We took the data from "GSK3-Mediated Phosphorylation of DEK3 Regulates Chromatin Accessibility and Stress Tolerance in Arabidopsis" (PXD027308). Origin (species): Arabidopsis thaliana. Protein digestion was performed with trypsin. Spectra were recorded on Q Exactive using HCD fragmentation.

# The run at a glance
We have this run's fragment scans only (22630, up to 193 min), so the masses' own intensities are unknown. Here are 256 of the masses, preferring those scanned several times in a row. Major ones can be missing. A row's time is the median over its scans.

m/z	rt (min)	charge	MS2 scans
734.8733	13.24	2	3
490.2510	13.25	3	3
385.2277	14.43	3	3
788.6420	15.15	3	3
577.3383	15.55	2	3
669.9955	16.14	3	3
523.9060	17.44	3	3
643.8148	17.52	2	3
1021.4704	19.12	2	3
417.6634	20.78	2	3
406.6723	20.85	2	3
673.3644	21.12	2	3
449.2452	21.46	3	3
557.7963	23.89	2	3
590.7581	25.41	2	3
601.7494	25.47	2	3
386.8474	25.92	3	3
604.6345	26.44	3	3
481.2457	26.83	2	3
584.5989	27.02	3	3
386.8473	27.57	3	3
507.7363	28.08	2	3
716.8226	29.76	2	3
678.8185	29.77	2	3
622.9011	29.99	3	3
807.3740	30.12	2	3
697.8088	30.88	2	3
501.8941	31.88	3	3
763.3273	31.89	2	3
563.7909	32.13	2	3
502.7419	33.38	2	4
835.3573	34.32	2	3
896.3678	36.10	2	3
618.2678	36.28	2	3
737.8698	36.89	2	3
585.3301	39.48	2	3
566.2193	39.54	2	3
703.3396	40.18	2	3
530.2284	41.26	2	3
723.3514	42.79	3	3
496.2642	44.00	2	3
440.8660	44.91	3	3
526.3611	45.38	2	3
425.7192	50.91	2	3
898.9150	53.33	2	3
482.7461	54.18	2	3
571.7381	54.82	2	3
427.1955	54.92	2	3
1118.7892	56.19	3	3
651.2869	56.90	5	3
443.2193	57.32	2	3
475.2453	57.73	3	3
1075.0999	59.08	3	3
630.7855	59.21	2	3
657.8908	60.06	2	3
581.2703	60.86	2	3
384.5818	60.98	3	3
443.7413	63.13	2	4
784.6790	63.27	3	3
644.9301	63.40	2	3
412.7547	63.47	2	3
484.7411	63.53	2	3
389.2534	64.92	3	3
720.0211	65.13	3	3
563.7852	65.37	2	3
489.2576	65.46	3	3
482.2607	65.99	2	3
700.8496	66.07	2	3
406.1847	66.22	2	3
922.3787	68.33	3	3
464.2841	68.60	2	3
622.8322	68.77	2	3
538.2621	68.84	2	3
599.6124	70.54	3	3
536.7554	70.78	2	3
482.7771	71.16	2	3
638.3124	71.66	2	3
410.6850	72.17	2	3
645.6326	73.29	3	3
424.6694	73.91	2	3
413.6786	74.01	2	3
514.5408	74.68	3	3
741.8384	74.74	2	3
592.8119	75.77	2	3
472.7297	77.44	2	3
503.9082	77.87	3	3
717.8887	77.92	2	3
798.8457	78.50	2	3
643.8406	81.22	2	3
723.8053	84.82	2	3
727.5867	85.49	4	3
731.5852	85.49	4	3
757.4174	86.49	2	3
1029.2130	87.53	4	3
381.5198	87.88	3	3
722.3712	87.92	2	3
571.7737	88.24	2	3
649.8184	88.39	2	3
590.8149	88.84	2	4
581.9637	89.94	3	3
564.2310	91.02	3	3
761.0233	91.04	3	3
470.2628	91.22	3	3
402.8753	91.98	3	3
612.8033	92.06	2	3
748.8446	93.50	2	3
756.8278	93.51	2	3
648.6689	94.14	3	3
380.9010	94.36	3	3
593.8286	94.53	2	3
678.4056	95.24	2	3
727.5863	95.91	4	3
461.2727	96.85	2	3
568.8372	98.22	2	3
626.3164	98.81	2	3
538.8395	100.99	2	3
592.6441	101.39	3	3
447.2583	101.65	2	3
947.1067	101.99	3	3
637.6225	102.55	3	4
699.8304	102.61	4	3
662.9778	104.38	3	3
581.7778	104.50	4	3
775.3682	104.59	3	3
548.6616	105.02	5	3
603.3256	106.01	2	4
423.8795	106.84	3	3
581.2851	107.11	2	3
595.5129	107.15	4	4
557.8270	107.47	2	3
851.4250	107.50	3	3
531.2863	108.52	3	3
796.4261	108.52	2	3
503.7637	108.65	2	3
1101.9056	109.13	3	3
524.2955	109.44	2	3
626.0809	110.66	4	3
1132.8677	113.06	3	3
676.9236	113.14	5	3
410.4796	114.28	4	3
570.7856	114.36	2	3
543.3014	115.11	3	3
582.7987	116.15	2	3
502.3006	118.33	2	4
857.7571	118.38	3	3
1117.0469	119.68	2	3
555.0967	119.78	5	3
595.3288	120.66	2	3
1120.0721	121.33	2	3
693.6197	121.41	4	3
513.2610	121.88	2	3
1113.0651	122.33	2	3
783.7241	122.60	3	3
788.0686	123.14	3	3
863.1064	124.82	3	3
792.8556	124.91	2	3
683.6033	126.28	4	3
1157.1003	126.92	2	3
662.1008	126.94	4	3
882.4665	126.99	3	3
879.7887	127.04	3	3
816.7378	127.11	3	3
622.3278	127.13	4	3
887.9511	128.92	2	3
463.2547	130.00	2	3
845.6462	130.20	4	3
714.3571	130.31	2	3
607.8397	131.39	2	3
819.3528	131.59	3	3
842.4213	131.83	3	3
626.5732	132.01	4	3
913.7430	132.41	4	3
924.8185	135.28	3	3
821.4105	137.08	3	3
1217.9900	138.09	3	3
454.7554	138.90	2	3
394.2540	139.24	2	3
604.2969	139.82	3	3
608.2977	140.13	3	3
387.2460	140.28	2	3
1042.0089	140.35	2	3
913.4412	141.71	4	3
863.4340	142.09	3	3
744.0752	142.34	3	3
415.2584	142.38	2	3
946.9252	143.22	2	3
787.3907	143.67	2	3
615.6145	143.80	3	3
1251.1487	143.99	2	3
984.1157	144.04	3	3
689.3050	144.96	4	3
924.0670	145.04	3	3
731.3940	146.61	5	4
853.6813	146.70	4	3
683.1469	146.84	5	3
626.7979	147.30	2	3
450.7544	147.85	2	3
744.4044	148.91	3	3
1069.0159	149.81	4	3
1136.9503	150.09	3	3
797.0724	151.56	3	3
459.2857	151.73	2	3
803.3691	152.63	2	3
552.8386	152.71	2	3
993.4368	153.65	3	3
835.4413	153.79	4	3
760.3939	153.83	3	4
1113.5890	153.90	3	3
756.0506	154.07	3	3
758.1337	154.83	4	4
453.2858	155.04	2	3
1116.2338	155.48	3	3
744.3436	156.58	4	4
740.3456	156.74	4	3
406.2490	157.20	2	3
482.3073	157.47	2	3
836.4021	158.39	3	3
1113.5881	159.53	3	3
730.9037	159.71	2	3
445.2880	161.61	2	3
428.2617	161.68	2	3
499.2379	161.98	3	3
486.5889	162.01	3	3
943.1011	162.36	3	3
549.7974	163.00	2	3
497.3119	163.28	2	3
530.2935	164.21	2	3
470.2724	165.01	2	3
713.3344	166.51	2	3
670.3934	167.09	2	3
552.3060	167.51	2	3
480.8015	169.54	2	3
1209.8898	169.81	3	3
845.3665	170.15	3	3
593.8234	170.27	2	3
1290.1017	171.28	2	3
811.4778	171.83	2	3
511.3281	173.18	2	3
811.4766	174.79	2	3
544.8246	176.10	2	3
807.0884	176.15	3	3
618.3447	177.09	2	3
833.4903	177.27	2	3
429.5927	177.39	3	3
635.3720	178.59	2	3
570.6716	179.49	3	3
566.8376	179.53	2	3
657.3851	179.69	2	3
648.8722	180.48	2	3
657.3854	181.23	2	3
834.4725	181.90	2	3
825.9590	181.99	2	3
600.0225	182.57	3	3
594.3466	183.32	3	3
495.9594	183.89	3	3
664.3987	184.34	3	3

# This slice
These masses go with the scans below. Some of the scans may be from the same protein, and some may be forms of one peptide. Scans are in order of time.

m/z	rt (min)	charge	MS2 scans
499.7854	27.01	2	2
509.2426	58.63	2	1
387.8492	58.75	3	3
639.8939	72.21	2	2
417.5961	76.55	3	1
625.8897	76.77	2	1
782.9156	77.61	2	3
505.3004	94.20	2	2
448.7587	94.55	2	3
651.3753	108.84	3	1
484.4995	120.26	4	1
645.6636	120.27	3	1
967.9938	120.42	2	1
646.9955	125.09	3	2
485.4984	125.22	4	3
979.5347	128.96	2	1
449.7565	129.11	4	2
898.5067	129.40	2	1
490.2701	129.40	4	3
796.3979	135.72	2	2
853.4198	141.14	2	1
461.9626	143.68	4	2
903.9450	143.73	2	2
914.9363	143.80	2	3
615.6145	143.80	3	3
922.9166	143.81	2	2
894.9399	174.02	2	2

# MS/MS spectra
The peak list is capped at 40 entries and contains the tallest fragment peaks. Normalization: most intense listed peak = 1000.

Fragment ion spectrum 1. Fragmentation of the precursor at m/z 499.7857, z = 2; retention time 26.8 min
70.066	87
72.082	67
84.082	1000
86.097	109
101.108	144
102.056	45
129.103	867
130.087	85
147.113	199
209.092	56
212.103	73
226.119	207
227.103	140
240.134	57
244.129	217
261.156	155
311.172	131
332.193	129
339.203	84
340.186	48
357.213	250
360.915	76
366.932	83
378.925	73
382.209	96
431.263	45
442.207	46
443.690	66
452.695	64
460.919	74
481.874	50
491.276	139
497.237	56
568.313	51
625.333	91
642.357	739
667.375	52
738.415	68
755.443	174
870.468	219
Annotated peaks: y1 +K at 147.113, y2 +N at 261.156, y3 +A at 332.193, y4 +V at 431.263, y6 +PN at 642.357, y7 +I at 755.443, y8 +D at 870.468, b2 +KD at 244.129, b3 +I at 357.213, b5 +PN at 568.313, b6 +V at 667.375, b7 +A at 738.415, y1-H2O at 129.103, y1-NH3 at 130.087, y6-NH3 at 625.333, b2-H2O at 226.119, b2-NH3 at 227.103, b3-H2O at 339.203, b3-NH3 at 340.186, a1 at 101.108, precursor-NH3++ at 491.276, int. PN at 212.103, int. PNV at 311.172, int. PNVA at 382.209, imm P at 70.066, imm V at 72.082, imm K-NH3 at 84.082, imm L/I at 86.097
Proposed sequence: KDIPNVANK (confidence 0.99)

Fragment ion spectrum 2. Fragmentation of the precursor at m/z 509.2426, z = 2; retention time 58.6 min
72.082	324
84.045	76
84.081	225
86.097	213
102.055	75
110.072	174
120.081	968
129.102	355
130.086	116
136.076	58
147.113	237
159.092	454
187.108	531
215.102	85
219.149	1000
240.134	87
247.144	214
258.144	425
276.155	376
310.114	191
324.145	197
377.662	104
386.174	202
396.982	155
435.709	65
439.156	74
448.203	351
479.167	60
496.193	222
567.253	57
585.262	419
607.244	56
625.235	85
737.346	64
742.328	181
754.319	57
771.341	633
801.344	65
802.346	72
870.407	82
Annotated peaks: y1 +K at 147.113, y2 +E at 276.155, y4 +GD at 448.203, y5 +H at 585.262, y6 +W at 771.341, y6++ at 386.174, y7 +V at 870.407, y7++ at 435.709, b2 +FV at 247.144, b6 at 742.328, y1-H2O at 129.102, y1-NH3 at 130.086, y2-H2O at 258.144, y5-H2O at 567.253, y6-NH3 at 754.319, y6-NH3++ at 377.662, a2 at 219.149, int. HGD at 310.114, int. WH at 324.145, int. HGDE at 439.156, int. WHGD at 496.193, imm V at 72.082, imm E-H2O at 84.045, imm K-NH3 at 84.081, imm E at 102.055, imm H at 110.072, imm F at 120.081, imm W at 159.092
Proposed sequence: FVWHGDEK (confidence 0.99)

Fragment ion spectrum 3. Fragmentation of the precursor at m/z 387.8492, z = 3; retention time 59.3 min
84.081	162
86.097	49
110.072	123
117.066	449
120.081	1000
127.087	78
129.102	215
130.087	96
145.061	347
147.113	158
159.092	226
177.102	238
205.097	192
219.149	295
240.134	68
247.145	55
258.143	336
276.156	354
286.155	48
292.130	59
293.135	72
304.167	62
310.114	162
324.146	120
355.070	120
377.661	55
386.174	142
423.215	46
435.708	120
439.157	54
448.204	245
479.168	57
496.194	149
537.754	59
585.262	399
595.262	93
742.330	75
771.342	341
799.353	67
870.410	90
Compared with scan 2, this peptide measures about 144.06 Da heavier. Shared peaks include scan 2's y1, y2, y4, y5, y6++, y7 and y7++.
Annotated peaks: y1 +K at 147.113, y2 +E at 276.156, y4 +GD at 448.204, y5 +H at 585.262, y5++ at 293.135, y6++ +W at 386.174, y7 +V at 870.410, y7++ at 435.708, y9++ +GF at 537.754, b2 +SG at 145.061, b3 +F at 292.130, y1-H2O at 129.102, y1-NH3 at 130.087, y2-H2O at 258.143, y6-NH3++ at 377.661, a2 at 117.066, int. GF-CO at 177.102, int. GF at 205.097, int. FV-CO at 219.149, int. FV at 247.145, int. VW at 286.155, int. GFV at 304.167, int. HGD at 310.114, int. WH at 324.146, int. VWH at 423.215, int. HGDE at 439.157, int. WHGD at 496.194, imm K-NH3 at 84.081, imm H at 110.072, imm F at 120.081, imm W at 159.092
Proposed sequence: SGFVWHGDEK (confidence 0.99)

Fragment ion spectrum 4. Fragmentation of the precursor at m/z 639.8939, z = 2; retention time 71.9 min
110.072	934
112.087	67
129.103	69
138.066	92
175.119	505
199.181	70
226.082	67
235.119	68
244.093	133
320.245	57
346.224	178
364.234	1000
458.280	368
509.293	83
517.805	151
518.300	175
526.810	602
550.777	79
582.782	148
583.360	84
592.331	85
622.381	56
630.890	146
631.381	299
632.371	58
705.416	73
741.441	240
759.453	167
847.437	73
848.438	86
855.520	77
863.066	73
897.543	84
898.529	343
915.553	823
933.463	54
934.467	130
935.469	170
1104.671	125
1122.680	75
Annotated peaks: y1 +R at 175.119, y5 at 592.331, y6 +L at 705.416, y8 +PI at 915.553, y8++ at 458.280, y9++ +H at 526.810, b3 +LLH at 364.234, b10 at 1104.671, y8-NH3 at 898.529, y9-NH3++ at 518.300, b3-H2O at 346.224, a2 at 199.181, precursor-H2O++ at 630.890, precursor-NH3++ at 631.381, int. HP at 235.119, imm H at 110.072, imm R-NH3 at 112.087
Proposed sequence: LLHPILFGGRR (confidence 0.99)

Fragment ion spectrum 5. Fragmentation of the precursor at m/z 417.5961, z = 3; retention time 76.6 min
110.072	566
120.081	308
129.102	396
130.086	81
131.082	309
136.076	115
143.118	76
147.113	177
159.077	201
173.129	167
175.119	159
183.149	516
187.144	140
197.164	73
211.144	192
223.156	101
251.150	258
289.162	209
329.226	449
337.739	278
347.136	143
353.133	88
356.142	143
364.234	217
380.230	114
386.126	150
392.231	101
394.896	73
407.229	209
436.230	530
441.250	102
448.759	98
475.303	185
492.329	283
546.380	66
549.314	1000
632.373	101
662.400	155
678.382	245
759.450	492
Annotated peaks: y1 +R at 175.119, y3 +GG at 289.162, y4 +F at 436.230, y5 +L at 549.314, y6 +I at 662.400, y7 +P at 759.450, y7++ at 380.230, y8++ +H at 448.759, b4 at 492.329, b4-NH3 at 475.303, int. PI-CO at 183.149, int. PI at 211.144, int. LH-CO at 223.156, int. LH at 251.150, int. LLH at 364.234, imm H at 110.072, imm F at 120.081
Proposed sequence: KLLHPILFGGR (confidence 0.99)

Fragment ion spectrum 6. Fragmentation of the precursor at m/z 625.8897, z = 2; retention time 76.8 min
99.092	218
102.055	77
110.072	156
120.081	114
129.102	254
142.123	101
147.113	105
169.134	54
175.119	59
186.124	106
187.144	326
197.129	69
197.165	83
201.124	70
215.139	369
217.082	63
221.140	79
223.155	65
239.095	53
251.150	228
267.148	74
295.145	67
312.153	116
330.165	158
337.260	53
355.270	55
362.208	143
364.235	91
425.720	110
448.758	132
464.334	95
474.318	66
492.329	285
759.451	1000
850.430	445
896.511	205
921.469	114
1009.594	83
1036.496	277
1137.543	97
Same neutral mass as scan 5, in a different charge state and at about the same time. Recurring here: scan 5's b4, y1, y7 and y8++.
Annotated peaks: y1 +R at 175.119, y7 at 759.451, y8 +H at 896.511, y8++ at 448.758, y9 +L at 1009.594, b3 +KLL at 355.270, b4 +H at 492.329, b3-H2O at 337.260, b4-H2O at 474.318, a4 at 464.334, int. LLH at 364.235, imm H at 110.072, imm F at 120.081
Proposed sequence: KLLHPILFGGR (confidence 0.85)

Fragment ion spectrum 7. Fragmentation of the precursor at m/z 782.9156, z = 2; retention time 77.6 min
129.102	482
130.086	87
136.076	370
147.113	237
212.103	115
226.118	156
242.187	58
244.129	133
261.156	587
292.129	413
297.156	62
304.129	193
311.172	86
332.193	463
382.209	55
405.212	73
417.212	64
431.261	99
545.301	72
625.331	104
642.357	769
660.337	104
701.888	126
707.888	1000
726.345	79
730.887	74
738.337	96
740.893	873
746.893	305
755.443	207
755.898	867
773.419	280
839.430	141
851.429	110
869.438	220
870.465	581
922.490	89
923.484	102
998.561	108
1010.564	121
Compared with scan 1, this peptide measures about 566.26 Da heavier. The peaks in common include scan 1's y1, y2, y3, y4, y6, y7 and y8.
Annotated peaks: y1 +K at 147.113, y2 +N at 261.156, y3 +A at 332.193, y4 +V at 431.261, y5 +N at 545.301, y6 +P at 642.357, y7 +I at 755.443, y8 +D at 870.465, b3 +GAY at 292.129, b4 +L at 405.212, y1-H2O at 129.102, y1-NH3 at 130.086, y2-NH3 at 244.129, y6-NH3 at 625.331, int. PN at 212.103, int. PNV at 311.172, int. PNVA at 382.209, imm Y at 136.076
Proposed sequence: GAYLK[Hex]DIPNVANK (confidence 0.90)

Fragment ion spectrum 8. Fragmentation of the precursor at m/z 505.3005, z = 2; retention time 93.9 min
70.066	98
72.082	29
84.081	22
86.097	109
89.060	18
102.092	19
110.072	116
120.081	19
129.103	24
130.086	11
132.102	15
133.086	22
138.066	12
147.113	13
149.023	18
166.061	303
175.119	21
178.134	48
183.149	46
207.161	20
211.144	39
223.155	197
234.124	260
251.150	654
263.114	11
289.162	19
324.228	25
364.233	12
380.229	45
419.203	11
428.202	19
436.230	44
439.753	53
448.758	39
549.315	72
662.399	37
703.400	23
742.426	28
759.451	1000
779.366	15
Relative to scan 6, this peptide measures about 241.18 Da lighter. Shared peaks include that scan's y1, y7 and y8++. Shifted by that mass: that scan's b4 to 251.150 (b2 here).
Annotated peaks: y1 +R at 175.119, y3 +GG at 289.162, y4 +F at 436.230, y5 +L at 549.315, y6 +I at 662.399, y7 +P at 759.451, y7++ at 380.229, y8++ +H at 448.758, b2 +LH at 251.150, y4-NH3 at 419.203, y7-NH3 at 742.426, a2 at 223.155, int. PI-CO at 183.149, int. PI at 211.144, int. PIL at 324.228, imm P at 70.066, imm L/I at 86.097, imm H at 110.072, imm F at 120.081
Proposed sequence: LHPILFGGR (confidence 0.99)

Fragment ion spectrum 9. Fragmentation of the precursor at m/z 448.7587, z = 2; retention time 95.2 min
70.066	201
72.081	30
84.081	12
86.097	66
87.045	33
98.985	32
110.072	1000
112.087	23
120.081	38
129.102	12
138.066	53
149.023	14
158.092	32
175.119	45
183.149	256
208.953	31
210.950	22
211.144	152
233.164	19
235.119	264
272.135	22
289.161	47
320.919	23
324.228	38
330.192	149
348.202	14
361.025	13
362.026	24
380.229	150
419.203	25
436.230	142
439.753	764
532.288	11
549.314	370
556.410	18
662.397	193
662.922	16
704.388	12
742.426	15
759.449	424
Compared with scan 8, the neutral mass is about 113.08 Da lighter. Shared peaks include scan 8's y1, y3, y4, y5, y6, y7 and y7++.
Annotated peaks: y1 +R at 175.119, y3 +GG at 289.161, y4 +F at 436.230, y5 +L at 549.314, y6 +I at 662.397, y7 +P at 759.449, y7++ at 380.229, b2 +HP at 235.119, b3 +I at 348.202, y1-NH3 at 158.092, y3-NH3 at 272.135, y4-NH3 at 419.203, y5-NH3 at 532.288, y7-NH3 at 742.426, b3-H2O at 330.192, b7-H2O at 704.388, precursor-H2O++ at 439.753, int. PI-CO at 183.149, int. PI at 211.144, int. PIL at 324.228, imm P at 70.066, imm L/I at 86.097, imm H at 110.072, imm R-NH3 at 112.087, imm F at 120.081
Proposed sequence: HPILFGGR (confidence 0.99)

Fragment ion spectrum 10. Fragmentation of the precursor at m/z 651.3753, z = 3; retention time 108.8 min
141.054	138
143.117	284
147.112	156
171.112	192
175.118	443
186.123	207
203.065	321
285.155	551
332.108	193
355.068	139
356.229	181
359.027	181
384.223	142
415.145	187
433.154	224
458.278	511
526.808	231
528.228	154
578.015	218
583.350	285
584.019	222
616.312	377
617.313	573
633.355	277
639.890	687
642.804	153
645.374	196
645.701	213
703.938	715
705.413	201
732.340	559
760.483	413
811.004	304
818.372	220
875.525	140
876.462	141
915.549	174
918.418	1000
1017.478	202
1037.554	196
Relative to scan 4, this peptide measures about 673.33 Da heavier. The peaks in common include that scan's y1, y6, y8, y8++ and y9++. Shifted by that mass: scan 4's b3 to 1037.554 (b9 here).
Annotated peaks: y1 +R at 175.118, y6 at 705.413, y8 +PI at 915.549, y8++ at 458.278, y9++ +H at 526.808, y10++ +L at 583.350, y11++ +L at 639.890, y12++ +K at 703.938, y13++ +L at 760.483, y14++ +T at 811.004, y15++ +E at 875.525, y15+++ at 584.019, b2 +SD at 203.065, b3 +E at 332.108, b4 +T at 433.154, b9 at 1037.554, b4-H2O at 415.145, b5-H2O at 528.228, precursor-H2O+++ at 645.374, precursor-NH3+++ at 645.701
Proposed sequence: SDETLKLLHPILFGGRR (confidence 0.99)

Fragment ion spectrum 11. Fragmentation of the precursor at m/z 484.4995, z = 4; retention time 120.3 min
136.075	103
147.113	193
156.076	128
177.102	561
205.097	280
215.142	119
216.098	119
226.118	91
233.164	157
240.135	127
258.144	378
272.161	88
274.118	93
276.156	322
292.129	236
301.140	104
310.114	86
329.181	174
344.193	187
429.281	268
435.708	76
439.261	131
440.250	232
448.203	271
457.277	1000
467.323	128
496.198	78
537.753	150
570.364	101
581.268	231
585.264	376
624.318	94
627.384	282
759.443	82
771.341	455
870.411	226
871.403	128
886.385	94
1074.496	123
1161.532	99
Relative to scan 3, this peptide measures about 773.44 Da heavier. The peaks in common include scan 3's y1, y2, y4, y5, y7, y7++ and y9++.
Annotated peaks: y1 +K at 147.113, y2 +E at 276.156, y4 +GD at 448.203, y5 +H at 585.264, y6 +W at 771.341, y7 +V at 870.411, y7++ at 435.708, y9 +GF at 1074.496, y9++ at 537.753, y10 +S at 1161.532, y10++ at 581.268, b3 +KTN at 344.193, b4 +I at 457.277, b5 +L at 570.364, b6 +G at 627.384, y2-H2O at 258.144, b4-H2O at 439.261, b4-NH3 at 440.250, a4 at 429.281, int. GF-CO at 177.102, int. GF at 205.097, int. TN at 216.098, int. GFS-H2O at 274.118, int. GFS at 292.129, int. HGD at 310.114, int. TNI at 329.181
Proposed sequence: KTNILGFSGFVWHGDEK (confidence 0.99)

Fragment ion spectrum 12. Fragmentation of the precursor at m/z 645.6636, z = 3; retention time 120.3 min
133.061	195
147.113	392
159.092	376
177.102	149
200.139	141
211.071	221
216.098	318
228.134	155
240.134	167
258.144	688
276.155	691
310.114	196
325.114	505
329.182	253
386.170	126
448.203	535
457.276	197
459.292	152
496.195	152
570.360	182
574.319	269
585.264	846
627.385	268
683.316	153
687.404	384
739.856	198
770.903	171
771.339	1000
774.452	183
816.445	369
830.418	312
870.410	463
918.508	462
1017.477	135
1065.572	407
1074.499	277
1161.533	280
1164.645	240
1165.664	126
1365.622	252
The same neutral mass as scan 11, at another charge and at about the same time. Shared peaks include that scan's y1, y2, y4, y5, y6, y7, y9 and y10.
Annotated peaks: y1 +K at 147.113, y2 +E at 276.155, y4 +GD at 448.203, y5 +H at 585.264, y6 +W at 771.339, y6++ at 386.170, y7 +V at 870.410, y8 +F at 1017.477, y9 +G at 1074.499, y10 +S at 1161.533, y12 +GF at 1365.622, y12++ at 683.316, y13++ +L at 739.856, b4 at 457.276, b5 +L at 570.360, b6 +G at 627.385, b7 +F at 774.452, b9 +SG at 918.508, b10 +F at 1065.572, b11 +V at 1164.645, b15++ at 830.418, y2-H2O at 258.144, int. NI-CO at 200.139, int. TN at 216.098, int. NI at 228.134, int. HGD at 310.114, int. TNI at 329.182, int. WHGD at 496.195, imm W at 159.092
Proposed sequence: KTNILGFSGFVWHGDEK (confidence 0.99)

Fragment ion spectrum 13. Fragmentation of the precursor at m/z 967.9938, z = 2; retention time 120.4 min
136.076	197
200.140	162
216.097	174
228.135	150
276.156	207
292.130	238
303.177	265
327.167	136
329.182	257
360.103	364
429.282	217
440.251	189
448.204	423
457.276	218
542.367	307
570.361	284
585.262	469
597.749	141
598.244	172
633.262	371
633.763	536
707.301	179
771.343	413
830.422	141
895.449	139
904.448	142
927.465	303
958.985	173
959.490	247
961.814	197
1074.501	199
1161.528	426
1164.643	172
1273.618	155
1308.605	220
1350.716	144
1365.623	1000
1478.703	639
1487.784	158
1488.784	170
Same neutral mass as scan 12, in a different charge state and at about the same time. Recurring here: that scan's b15++, y2, y4, y5, y6, y9, y10 and y12.
Annotated peaks: y2 +EK at 276.156, y4 +GD at 448.204, y5 +H at 585.262, y6 +W at 771.343, y9 +GFV at 1074.501, y10 +S at 1161.528, y11 +F at 1308.605, y12 +G at 1365.623, y13 +L at 1478.703, b4 at 457.276, b5 +L at 570.361, b11 at 1164.643, b12 +W at 1350.716, b13 +H at 1487.784, b15++ +GD at 830.422, b3-NH3 at 327.167, b4-NH3 at 440.251, a4 at 429.282, a5 at 542.367, precursor-H2O++ at 958.985, int. NI-CO at 200.140, int. TN at 216.097, int. NI at 228.135, int. GFS at 292.130, int. TNI at 329.182, precursor-H2O++ 13C at 959.490, b13 13C at 1488.784
Proposed sequence: KTNILGFSGFVWHGDEK (confidence 0.99)

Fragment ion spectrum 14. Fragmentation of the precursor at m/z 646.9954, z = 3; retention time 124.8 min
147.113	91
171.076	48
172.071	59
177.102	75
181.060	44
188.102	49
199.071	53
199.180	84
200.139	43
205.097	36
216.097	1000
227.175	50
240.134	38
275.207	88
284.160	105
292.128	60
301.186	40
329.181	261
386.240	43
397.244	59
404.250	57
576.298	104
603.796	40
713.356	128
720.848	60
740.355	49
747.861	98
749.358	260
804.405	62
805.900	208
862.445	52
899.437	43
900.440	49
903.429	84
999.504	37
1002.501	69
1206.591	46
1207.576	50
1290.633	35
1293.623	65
Annotated peaks: y1 +K at 147.113, y2 +K at 275.207, y3 +E at 404.250, y5 +GD at 576.298, y6 +H at 713.356, y7 +W[Trp->Kynurenin] at 903.429, y8 +V at 1002.501, y10 +GF at 1206.591, y10++ at 603.796, y11 +S at 1293.623, y12++ +F at 720.848, y13++ +G at 749.358, y14++ +L at 805.900, y15++ +I at 862.445, b2 +TN at 216.097, b3 +I at 329.181, y3-H2O at 386.240, y13-H2O++ at 740.355, b2-NH3 at 199.071, a2 at 188.102, a3 at 301.186, int. GF-CO at 177.102, int. IL-CO at 199.180, int. GF at 205.097, int. IL at 227.175, int. GFS at 292.128
Proposed sequence: TNILGFSGFVW[Trp->Kynurenin]HGDEKK (confidence 0.90)

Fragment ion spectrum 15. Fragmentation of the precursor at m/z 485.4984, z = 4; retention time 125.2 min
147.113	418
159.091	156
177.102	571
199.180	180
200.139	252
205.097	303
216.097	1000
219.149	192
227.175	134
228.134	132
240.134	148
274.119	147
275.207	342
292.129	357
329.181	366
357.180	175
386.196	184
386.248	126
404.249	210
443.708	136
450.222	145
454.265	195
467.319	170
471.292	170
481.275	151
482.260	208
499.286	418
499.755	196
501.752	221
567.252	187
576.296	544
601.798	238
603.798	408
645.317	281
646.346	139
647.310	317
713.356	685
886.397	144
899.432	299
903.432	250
Same neutral mass as scan 14, in a different charge state and at about the same time. Recurring here: that scan's b3, y1, y2, y3, y5, y6, y7 and y10++.
Annotated peaks: y1 +K at 147.113, y2 +K at 275.207, y3 +E at 404.249, y5 +GD at 576.296, y6 +H at 713.356, y6++ at 357.180, y7 +W[Trp->Kynurenin] at 903.432, y8++ +V at 501.752, y10++ +GF at 603.798, y11++ +S at 647.310, b2 +TN at 216.097, b3 +I at 329.181, b5 +LG at 499.286, y7-NH3 at 886.397, y7-NH3++ at 443.708, b5-H2O at 481.275, b5-NH3 at 482.260, a5 at 471.292, int. GF-CO at 177.102, int. IL-CO at 199.180, int. NI-CO at 200.139, int. GF at 205.097, int. IL at 227.175, int. NI at 228.134, int. GFS-H2O at 274.119, int. GFS at 292.129, imm W at 159.091
Proposed sequence: TNILGFSGFVW[Trp->Kynurenin]HGDEKK (confidence 0.55)

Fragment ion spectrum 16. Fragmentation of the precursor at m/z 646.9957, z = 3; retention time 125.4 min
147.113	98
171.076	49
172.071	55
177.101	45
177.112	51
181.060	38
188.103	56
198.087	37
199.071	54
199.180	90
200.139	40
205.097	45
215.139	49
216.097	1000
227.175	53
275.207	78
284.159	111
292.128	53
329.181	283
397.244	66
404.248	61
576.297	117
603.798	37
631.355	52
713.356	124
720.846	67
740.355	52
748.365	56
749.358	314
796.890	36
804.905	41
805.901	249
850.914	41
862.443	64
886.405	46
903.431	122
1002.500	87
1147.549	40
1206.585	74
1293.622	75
Same precursor as scan 14. Shared peaks include that scan's y8, y10, y10++, y11, y12++, y13++, y14++ and y15++.
Annotated peaks: y1 +K at 147.113, y2 +K at 275.207, y3 +E at 404.248, y5 +GD at 576.297, y6 +H at 713.356, y7 +W[Trp->Kynurenin] at 903.431, y8 +V at 1002.500, y10 +GF at 1206.585, y10++ at 603.798, y11 +S at 1293.622, y12++ +F at 720.846, y13++ +G at 749.358, y14++ +L at 805.901, y15++ +I at 862.443, b2 +TN at 216.097, b3 +I at 329.181, y7-NH3 at 886.405, y13-H2O++ at 740.355, y14-H2O++ at 796.890, b2-H2O at 198.087, b2-NH3 at 199.071, a2 at 188.103, int. GF-CO at 177.101, int. IL-CO at 199.180, int. GF at 205.097, int. IL at 227.175, int. GFS at 292.128
Proposed sequence: TNILGFSGFVW[Trp->Kynurenin]HGDEKK (confidence 0.90)

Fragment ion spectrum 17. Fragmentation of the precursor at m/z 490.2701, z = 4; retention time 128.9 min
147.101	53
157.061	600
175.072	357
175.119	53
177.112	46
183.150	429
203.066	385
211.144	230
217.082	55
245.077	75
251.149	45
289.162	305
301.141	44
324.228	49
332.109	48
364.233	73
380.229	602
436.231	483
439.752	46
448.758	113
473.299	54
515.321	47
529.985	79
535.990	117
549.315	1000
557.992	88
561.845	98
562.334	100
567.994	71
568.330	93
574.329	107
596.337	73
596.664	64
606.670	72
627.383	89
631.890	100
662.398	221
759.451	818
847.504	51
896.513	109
Compared with scan 10, the neutral mass is about 5.95 Da heavier. Recurring here: that scan's b2, b3 and y1.
Annotated peaks: y1 +R at 175.119, y3 +GG at 289.162, y4 +F at 436.231, y5 +L at 549.315, y6 +I at 662.398, y7 +P at 759.451, y7++ at 380.229, y8 +H at 896.513, y8++ at 448.758, y10++ +LL at 561.845, y14++++ at 439.752, b2 +SD at 203.066, b3 +E at 332.109, a2 at 175.072, int. PI-CO at 183.150, int. PI at 211.144, int. DE-CO at 217.082, int. DE at 245.077, int. LH at 251.149, int. PIL at 324.228, int. LLH at 364.233
Proposed sequence: SDETLK[Hex]LLHPILFGGR (confidence 0.80)

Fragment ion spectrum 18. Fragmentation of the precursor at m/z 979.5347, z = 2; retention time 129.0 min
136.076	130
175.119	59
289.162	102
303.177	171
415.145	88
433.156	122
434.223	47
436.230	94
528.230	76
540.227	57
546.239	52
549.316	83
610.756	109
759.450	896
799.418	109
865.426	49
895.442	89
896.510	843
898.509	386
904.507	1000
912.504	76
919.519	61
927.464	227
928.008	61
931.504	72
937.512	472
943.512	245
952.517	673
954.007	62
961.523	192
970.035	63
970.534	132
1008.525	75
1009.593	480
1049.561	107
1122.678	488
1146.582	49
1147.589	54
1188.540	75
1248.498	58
Compared with scan 5, this peptide measures about 707.29 Da heavier. Recurring here: that scan's y1, y3, y4, y5 and y7.
Annotated peaks: y1 +R at 175.119, y3 +GG at 289.162, y4 +F at 436.230, y5 +L at 549.316, y7 +PI at 759.450, y8 +H at 896.510, y9 +L at 1009.593, y10 +L at 1122.678, b4 at 433.156, b5 +L at 546.239, b4-H2O at 415.145, b5-H2O at 528.230, precursor-H2O++ at 970.534
Proposed sequence: SDETLK[Hex]LLHPILFGGR (confidence 0.90)

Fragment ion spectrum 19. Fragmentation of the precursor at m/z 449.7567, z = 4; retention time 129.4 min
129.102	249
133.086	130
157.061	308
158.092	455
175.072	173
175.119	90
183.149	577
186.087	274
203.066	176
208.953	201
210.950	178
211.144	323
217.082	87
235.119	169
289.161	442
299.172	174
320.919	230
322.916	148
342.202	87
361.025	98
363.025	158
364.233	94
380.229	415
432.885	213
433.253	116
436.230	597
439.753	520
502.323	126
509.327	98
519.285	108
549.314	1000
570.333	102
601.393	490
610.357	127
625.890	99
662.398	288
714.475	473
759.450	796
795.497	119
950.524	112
Compared with scan 10, the neutral mass is about 156.11 Da lighter. Recurring here: that scan's b2 and y1. Moved by the same mass, divided by the ion's charge: scan 10's y6 to 549.314 (y5 here), y8 to 759.450 (y7 here), y8++ to 380.229 (y7++ here), y12++ to 625.890 (y11++ here).
Annotated peaks: y1 +R at 175.119, y3 +GG at 289.161, y4 +F at 436.230, y5 +L at 549.314, y6 +I at 662.398, y7 +P at 759.450, y7++ at 380.229, y11++ at 625.890, y15+++ at 570.333, b2 +SD at 203.066, b9++ at 519.285, y1-NH3 at 158.092, a2 at 175.072, int. PI-CO at 183.149, int. PI at 211.144, int. HP at 235.119, int. LLH at 364.233
Proposed sequence: SDETLKLLHPILFGGR (confidence 0.99)

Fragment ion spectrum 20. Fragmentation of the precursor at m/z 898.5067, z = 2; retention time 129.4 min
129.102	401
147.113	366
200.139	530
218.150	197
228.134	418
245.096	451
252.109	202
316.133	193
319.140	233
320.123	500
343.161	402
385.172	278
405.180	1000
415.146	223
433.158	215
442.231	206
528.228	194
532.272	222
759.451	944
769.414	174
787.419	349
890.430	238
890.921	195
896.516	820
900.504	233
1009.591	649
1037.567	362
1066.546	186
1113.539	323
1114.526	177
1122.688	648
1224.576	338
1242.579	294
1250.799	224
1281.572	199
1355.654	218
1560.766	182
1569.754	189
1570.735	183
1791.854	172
Relative to scan 10, the neutral mass is about 156.11 Da lighter. Shared peaks include scan 10's b4 and b9. Moved by the same mass: scan 10's y8 to 759.451 (y7 here).
Annotated peaks: y7 at 759.451, y8 +H at 896.516, y9 +L at 1009.591, y10 +L at 1122.688, b4 at 433.158, b7 +LKL at 787.419, b8 +L at 900.504, b9 +H at 1037.567, b4-H2O at 415.146, b5-H2O at 528.228, b7-H2O at 769.414
Proposed sequence: SDETLKLLHPILFGGR (confidence 0.90)

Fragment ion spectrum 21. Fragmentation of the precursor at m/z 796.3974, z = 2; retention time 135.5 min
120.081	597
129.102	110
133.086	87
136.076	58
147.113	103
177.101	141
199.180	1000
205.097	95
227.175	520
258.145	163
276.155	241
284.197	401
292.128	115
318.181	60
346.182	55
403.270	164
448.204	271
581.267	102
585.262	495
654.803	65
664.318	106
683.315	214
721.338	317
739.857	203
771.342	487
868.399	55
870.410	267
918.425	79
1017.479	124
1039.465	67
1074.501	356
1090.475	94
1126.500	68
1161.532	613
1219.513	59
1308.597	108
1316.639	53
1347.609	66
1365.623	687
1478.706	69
Relative to scan 11, this peptide measures about 343.19 Da lighter. Shared peaks include scan 11's y2, y4, y5, y6, y7, y9, y10 and y10++. Moved by the same mass: scan 11's b5 to 227.175 (b2 here), b6 to 284.197 (b3 here).
Annotated peaks: y1 +K at 147.113, y2 +E at 276.155, y4 +GD at 448.204, y5 +H at 585.262, y6 +W at 771.342, y7 +V at 870.410, y8 +F at 1017.479, y9 +G at 1074.501, y10 +S at 1161.532, y10++ at 581.267, y11 +F at 1308.597, y11++ at 654.803, y12 +G at 1365.623, y12++ at 683.315, y13 +L at 1478.706, y13++ at 739.857, b2 +IL at 227.175, b3 +G at 284.197, b12 at 1316.639, y1-H2O at 129.102, y2-H2O at 258.145, y12-H2O at 1347.609, a2 at 199.180, int. GF-CO at 177.101, int. GF at 205.097, int. GFS at 292.128, int. LGF at 318.181, imm F at 120.081
Proposed sequence: ILGFSGFVWHGDEK (confidence 0.99)

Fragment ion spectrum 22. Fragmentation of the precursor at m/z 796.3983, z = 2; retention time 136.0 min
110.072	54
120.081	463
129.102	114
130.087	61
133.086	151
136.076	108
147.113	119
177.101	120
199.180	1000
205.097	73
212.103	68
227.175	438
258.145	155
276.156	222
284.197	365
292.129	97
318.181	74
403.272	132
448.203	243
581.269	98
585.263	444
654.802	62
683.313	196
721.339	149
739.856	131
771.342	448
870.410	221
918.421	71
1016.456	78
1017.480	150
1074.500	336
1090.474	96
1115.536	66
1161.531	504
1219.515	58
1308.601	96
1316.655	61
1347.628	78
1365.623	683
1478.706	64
The same precursor as scan 21. The peaks in common include that scan's y10, y10++, y11, y11++, y12, y12++, y13 and y13++.
Annotated peaks: y1 +K at 147.113, y2 +E at 276.156, y4 +GD at 448.203, y5 +H at 585.263, y6 +W at 771.342, y7 +V at 870.410, y8 +F at 1017.480, y9 +G at 1074.500, y10 +S at 1161.531, y10++ at 581.269, y11 +F at 1308.601, y11++ at 654.802, y12 +G at 1365.623, y12++ at 683.313, y13 +L at 1478.706, y13++ at 739.856, b2 +IL at 227.175, b3 +G at 284.197, y1-H2O at 129.102, y1-NH3 at 130.087, y2-H2O at 258.145, a2 at 199.180, int. GF-CO at 177.101, int. GF at 205.097, int. GFS at 292.129, int. LGF at 318.181, imm H at 110.072, imm F at 120.081
Proposed sequence: ILGFSGFVWHGDEK (confidence 0.99)

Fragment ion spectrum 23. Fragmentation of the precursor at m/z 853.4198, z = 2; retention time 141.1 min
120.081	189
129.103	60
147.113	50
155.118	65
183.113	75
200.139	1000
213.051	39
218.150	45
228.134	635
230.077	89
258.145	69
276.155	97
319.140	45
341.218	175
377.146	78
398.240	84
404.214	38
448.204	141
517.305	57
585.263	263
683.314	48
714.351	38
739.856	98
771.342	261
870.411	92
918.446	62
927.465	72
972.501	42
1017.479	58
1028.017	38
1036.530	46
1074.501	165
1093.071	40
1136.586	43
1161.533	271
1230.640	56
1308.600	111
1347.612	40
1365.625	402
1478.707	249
Compared with scan 22, this peptide measures about 114.04 Da heavier. Recurring here: scan 22's y8, y9, y10, y11, y12, y12++, y13 and y13++. Moved by the same mass: scan 22's b2 to 341.218 (b3 here), b3 to 398.240 (b4 here).
Annotated peaks: y1 +K at 147.113, y2 +E at 276.155, y4 +GD at 448.204, y5 +H at 585.263, y6 +W at 771.342, y7 +V at 870.411, y8 +F at 1017.479, y9 +G at 1074.501, y10 +S at 1161.533, y11 +F at 1308.600, y12 +G at 1365.625, y12++ at 683.314, y13 +L at 1478.707, y13++ at 739.856, b2 +NI at 228.134, b3 +L at 341.218, b4 +G at 398.240, y1-H2O at 129.103, y2-H2O at 258.145, y12-H2O at 1347.612, a2 at 200.139, imm F at 120.081
Proposed sequence: NILGFSGFVWHGDEK (confidence 0.99)

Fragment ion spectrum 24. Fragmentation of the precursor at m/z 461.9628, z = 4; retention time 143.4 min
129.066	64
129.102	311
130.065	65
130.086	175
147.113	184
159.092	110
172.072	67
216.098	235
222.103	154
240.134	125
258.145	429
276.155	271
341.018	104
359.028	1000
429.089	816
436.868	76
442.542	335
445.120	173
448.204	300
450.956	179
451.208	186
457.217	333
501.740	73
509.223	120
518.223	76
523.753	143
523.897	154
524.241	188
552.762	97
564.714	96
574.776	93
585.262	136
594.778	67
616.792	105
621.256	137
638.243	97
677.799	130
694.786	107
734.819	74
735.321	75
Annotated peaks: -
Proposed sequence: no confident match

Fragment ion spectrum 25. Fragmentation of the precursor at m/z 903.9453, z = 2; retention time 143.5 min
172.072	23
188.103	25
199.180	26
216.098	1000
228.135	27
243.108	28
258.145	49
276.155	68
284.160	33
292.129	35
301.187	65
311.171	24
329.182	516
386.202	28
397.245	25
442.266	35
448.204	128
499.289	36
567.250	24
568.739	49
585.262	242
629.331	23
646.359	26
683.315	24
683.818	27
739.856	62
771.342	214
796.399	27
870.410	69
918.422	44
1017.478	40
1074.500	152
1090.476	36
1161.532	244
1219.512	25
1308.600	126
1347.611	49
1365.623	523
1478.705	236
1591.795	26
Against scan 23, this peptide measures about 101.05 Da heavier. Shared peaks include that scan's y8, y9, y10, y11, y12, y12++, y13 and y13++. Shifted by that mass: scan 23's b2 to 329.182 (b3 here), b3 to 442.266 (b4 here), b4 to 499.289 (b5 here).
Annotated peaks: y2 +EK at 276.155, y4 +GD at 448.204, y5 +H at 585.262, y6 +W at 771.342, y7 +V at 870.410, y8 +F at 1017.478, y9 +G at 1074.500, y10 +S at 1161.532, y11 +F at 1308.600, y12 +G at 1365.623, y12++ at 683.315, y13 +L at 1478.705, y13++ at 739.856, y14 +I at 1591.795, y14++ at 796.399, b2 +TN at 216.098, b3 +I at 329.182, b4 +L at 442.266, b5 +G at 499.289, b6 +F at 646.359, y2-H2O at 258.145, y5-H2O at 567.250, y12-H2O at 1347.611, b3-H2O at 311.171, b6-NH3 at 629.331, a2 at 188.103, a3 at 301.187, int. NI at 228.135, int. GFS at 292.129, y12++ 13C at 683.818
Proposed sequence: TNILGFSGFVWHGDEK (confidence 0.99)

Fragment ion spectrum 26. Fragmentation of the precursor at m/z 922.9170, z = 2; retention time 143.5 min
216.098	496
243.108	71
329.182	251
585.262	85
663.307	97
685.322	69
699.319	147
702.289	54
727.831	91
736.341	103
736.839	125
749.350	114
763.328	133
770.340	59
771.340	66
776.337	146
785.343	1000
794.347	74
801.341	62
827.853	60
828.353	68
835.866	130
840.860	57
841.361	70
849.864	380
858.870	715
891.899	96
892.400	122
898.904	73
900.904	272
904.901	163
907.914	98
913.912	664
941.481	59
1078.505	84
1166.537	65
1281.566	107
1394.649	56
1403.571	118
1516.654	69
Annotated peaks: -
Proposed sequence: no reliable match

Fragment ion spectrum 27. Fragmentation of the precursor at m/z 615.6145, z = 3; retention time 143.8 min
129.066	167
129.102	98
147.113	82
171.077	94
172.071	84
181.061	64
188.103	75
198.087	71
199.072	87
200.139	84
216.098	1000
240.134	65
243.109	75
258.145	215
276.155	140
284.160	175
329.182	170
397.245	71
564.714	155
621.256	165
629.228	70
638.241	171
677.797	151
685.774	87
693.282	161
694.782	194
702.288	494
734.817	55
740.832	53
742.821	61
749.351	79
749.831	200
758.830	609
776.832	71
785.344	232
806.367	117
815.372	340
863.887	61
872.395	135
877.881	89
Annotated peaks: y1 +K at 147.113, y2 +E at 276.155, y12++ at 702.288, y13++ +L at 758.830, y14++ +I at 815.372, y15++ +N at 872.395, b2 +TN at 216.098, b3 +I at 329.182, b14++ at 785.344, y1-H2O at 129.102, y2-H2O at 258.145, y12-H2O++ at 693.282, y13-H2O++ at 749.831, y14-H2O++ at 806.367, y15-NH3++ at 863.887, b2-H2O at 198.087, b2-NH3 at 199.072, b14-NH3++ at 776.832, a2 at 188.103
Proposed sequence: TNILGFSGFVWHGDEK with a calcium ion in place of two protons (+37.947 Da) (unlocalised) (confidence 0.40)

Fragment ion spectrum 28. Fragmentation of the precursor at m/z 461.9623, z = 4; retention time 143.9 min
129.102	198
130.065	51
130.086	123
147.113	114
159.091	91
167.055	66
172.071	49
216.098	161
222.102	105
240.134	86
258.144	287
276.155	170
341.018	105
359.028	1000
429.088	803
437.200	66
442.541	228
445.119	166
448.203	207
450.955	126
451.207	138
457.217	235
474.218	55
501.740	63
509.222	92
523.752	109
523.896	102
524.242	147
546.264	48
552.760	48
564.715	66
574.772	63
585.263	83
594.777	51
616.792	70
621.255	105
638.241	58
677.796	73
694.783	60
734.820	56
Annotated peaks: -
Proposed sequence: no confident match

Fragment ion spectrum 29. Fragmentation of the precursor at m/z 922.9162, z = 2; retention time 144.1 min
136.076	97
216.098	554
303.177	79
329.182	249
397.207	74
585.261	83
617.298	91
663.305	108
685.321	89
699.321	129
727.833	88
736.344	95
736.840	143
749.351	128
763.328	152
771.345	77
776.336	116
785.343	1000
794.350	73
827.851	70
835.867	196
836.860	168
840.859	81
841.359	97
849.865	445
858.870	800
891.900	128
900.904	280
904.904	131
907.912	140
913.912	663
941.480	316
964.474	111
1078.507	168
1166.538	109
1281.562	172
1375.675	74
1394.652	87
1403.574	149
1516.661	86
Annotated peaks: -
Proposed sequence: none found

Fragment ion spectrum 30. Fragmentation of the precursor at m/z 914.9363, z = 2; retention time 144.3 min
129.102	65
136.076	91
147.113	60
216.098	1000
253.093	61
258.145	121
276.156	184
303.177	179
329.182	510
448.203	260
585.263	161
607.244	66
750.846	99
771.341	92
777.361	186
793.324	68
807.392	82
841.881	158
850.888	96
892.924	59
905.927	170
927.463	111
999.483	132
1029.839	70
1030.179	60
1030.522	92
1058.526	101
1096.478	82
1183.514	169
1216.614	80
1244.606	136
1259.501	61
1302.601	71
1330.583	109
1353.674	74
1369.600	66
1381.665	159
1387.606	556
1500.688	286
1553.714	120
Annotated peaks: -
Proposed sequence: unknown

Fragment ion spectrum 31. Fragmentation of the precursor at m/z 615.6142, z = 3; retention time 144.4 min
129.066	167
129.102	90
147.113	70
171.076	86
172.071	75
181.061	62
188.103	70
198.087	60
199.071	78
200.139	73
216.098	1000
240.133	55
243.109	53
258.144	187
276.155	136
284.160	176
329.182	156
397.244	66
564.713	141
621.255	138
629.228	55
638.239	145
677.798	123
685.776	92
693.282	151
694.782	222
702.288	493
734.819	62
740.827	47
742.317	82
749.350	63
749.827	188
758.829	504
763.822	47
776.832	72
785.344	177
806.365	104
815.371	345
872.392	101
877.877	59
Annotated peaks: y1 +K at 147.113, y2 +E at 276.155, y12++ at 702.288, y13++ +L at 758.829, y14++ +I at 815.371, y15++ +N at 872.392, b2 +TN at 216.098, b3 +I at 329.182, b14++ at 785.344, y1-H2O at 129.102, y2-H2O at 258.144, y12-H2O++ at 693.282, y13-H2O++ at 749.827, y14-H2O++ at 806.365, b2-H2O at 198.087, b2-NH3 at 199.071, b14-NH3++ at 776.832, a2 at 188.103
Proposed sequence: TNILGFSGFVWHGDEK with a calcium ion in place of two protons (+37.947 Da) (unlocalised) (confidence 0.40)

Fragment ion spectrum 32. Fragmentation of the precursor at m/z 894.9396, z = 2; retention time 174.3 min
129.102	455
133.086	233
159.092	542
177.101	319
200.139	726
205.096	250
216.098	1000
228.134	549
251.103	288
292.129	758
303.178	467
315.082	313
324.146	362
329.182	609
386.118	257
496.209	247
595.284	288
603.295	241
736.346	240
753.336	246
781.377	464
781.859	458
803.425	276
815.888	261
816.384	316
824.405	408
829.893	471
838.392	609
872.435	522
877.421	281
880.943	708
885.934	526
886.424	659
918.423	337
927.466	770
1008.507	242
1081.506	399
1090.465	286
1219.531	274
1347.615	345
Annotated peaks: -
Proposed sequence: unidentified

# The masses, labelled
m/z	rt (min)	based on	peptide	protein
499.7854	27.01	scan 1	KDIPNVANK	DEK3
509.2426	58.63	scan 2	FVWHGDEK	DEK3
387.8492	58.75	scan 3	SGFVWHGDEK	DEK3
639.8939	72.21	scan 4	LLHPILFGGRR	DEK3
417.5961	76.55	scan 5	KLLHPILFGGR	DEK3
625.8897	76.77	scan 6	KLLHPILFGGR	DEK3
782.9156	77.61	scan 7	GAYLK[Hex]DIPNVANK	DEK3
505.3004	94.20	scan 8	LHPILFGGR	DEK3
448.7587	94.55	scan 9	HPILFGGR	DEK3
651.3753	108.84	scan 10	SDETLKLLHPILFGGRR	DEK3
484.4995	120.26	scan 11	KTNILGFSGFVWHGDEK	DEK3
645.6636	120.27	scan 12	KTNILGFSGFVWHGDEK	DEK3
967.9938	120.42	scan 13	KTNILGFSGFVWHGDEK	DEK3
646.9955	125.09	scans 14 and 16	TNILGFSGFVW[Trp->Kynurenin]HGDEKK	DEK3
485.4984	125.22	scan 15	TNILGFSGFVW[Trp->Kynurenin]HGDEKK (uncertain)	DEK3, if the peptide is right
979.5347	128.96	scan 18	SDETLK[Hex]LLHPILFGGR	DEK3
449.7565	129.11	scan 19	SDETLKLLHPILFGGR	DEK3
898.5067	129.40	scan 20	SDETLKLLHPILFGGR	DEK3
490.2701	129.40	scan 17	SDETLK[Hex]LLHPILFGGR (uncertain)	DEK3, if the peptide is right
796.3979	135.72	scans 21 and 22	ILGFSGFVWHGDEK	DEK3
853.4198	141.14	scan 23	NILGFSGFVWHGDEK	DEK3
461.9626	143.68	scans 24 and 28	not assigned	-
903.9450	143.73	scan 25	TNILGFSGFVWHGDEK	DEK3
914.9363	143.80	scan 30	not assigned	-
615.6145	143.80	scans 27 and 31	TNILGFSGFVWHGDEK with a calcium ion in place of two protons (+37.947 Da) (unlocalised) (only a guess)	DEK3, if the peptide is right
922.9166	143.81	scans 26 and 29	not assigned	-
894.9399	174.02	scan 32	not assigned	-

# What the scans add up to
- Scans 1, 2, 3, 4, 5, 6, 7, 8, 9, 10, 11, 12, 13, 14, 16, 18, 19, 20, 21, 22, 23 and 25: 15 peptides of DEK domain-containing chromatin-associated protein 3 (DEK3, Q9SUA1). These scans cover residues 348-360, 366-382 and 389-406 of its 763 residues. Scans 15, 17, 27 and 31 may belong here too.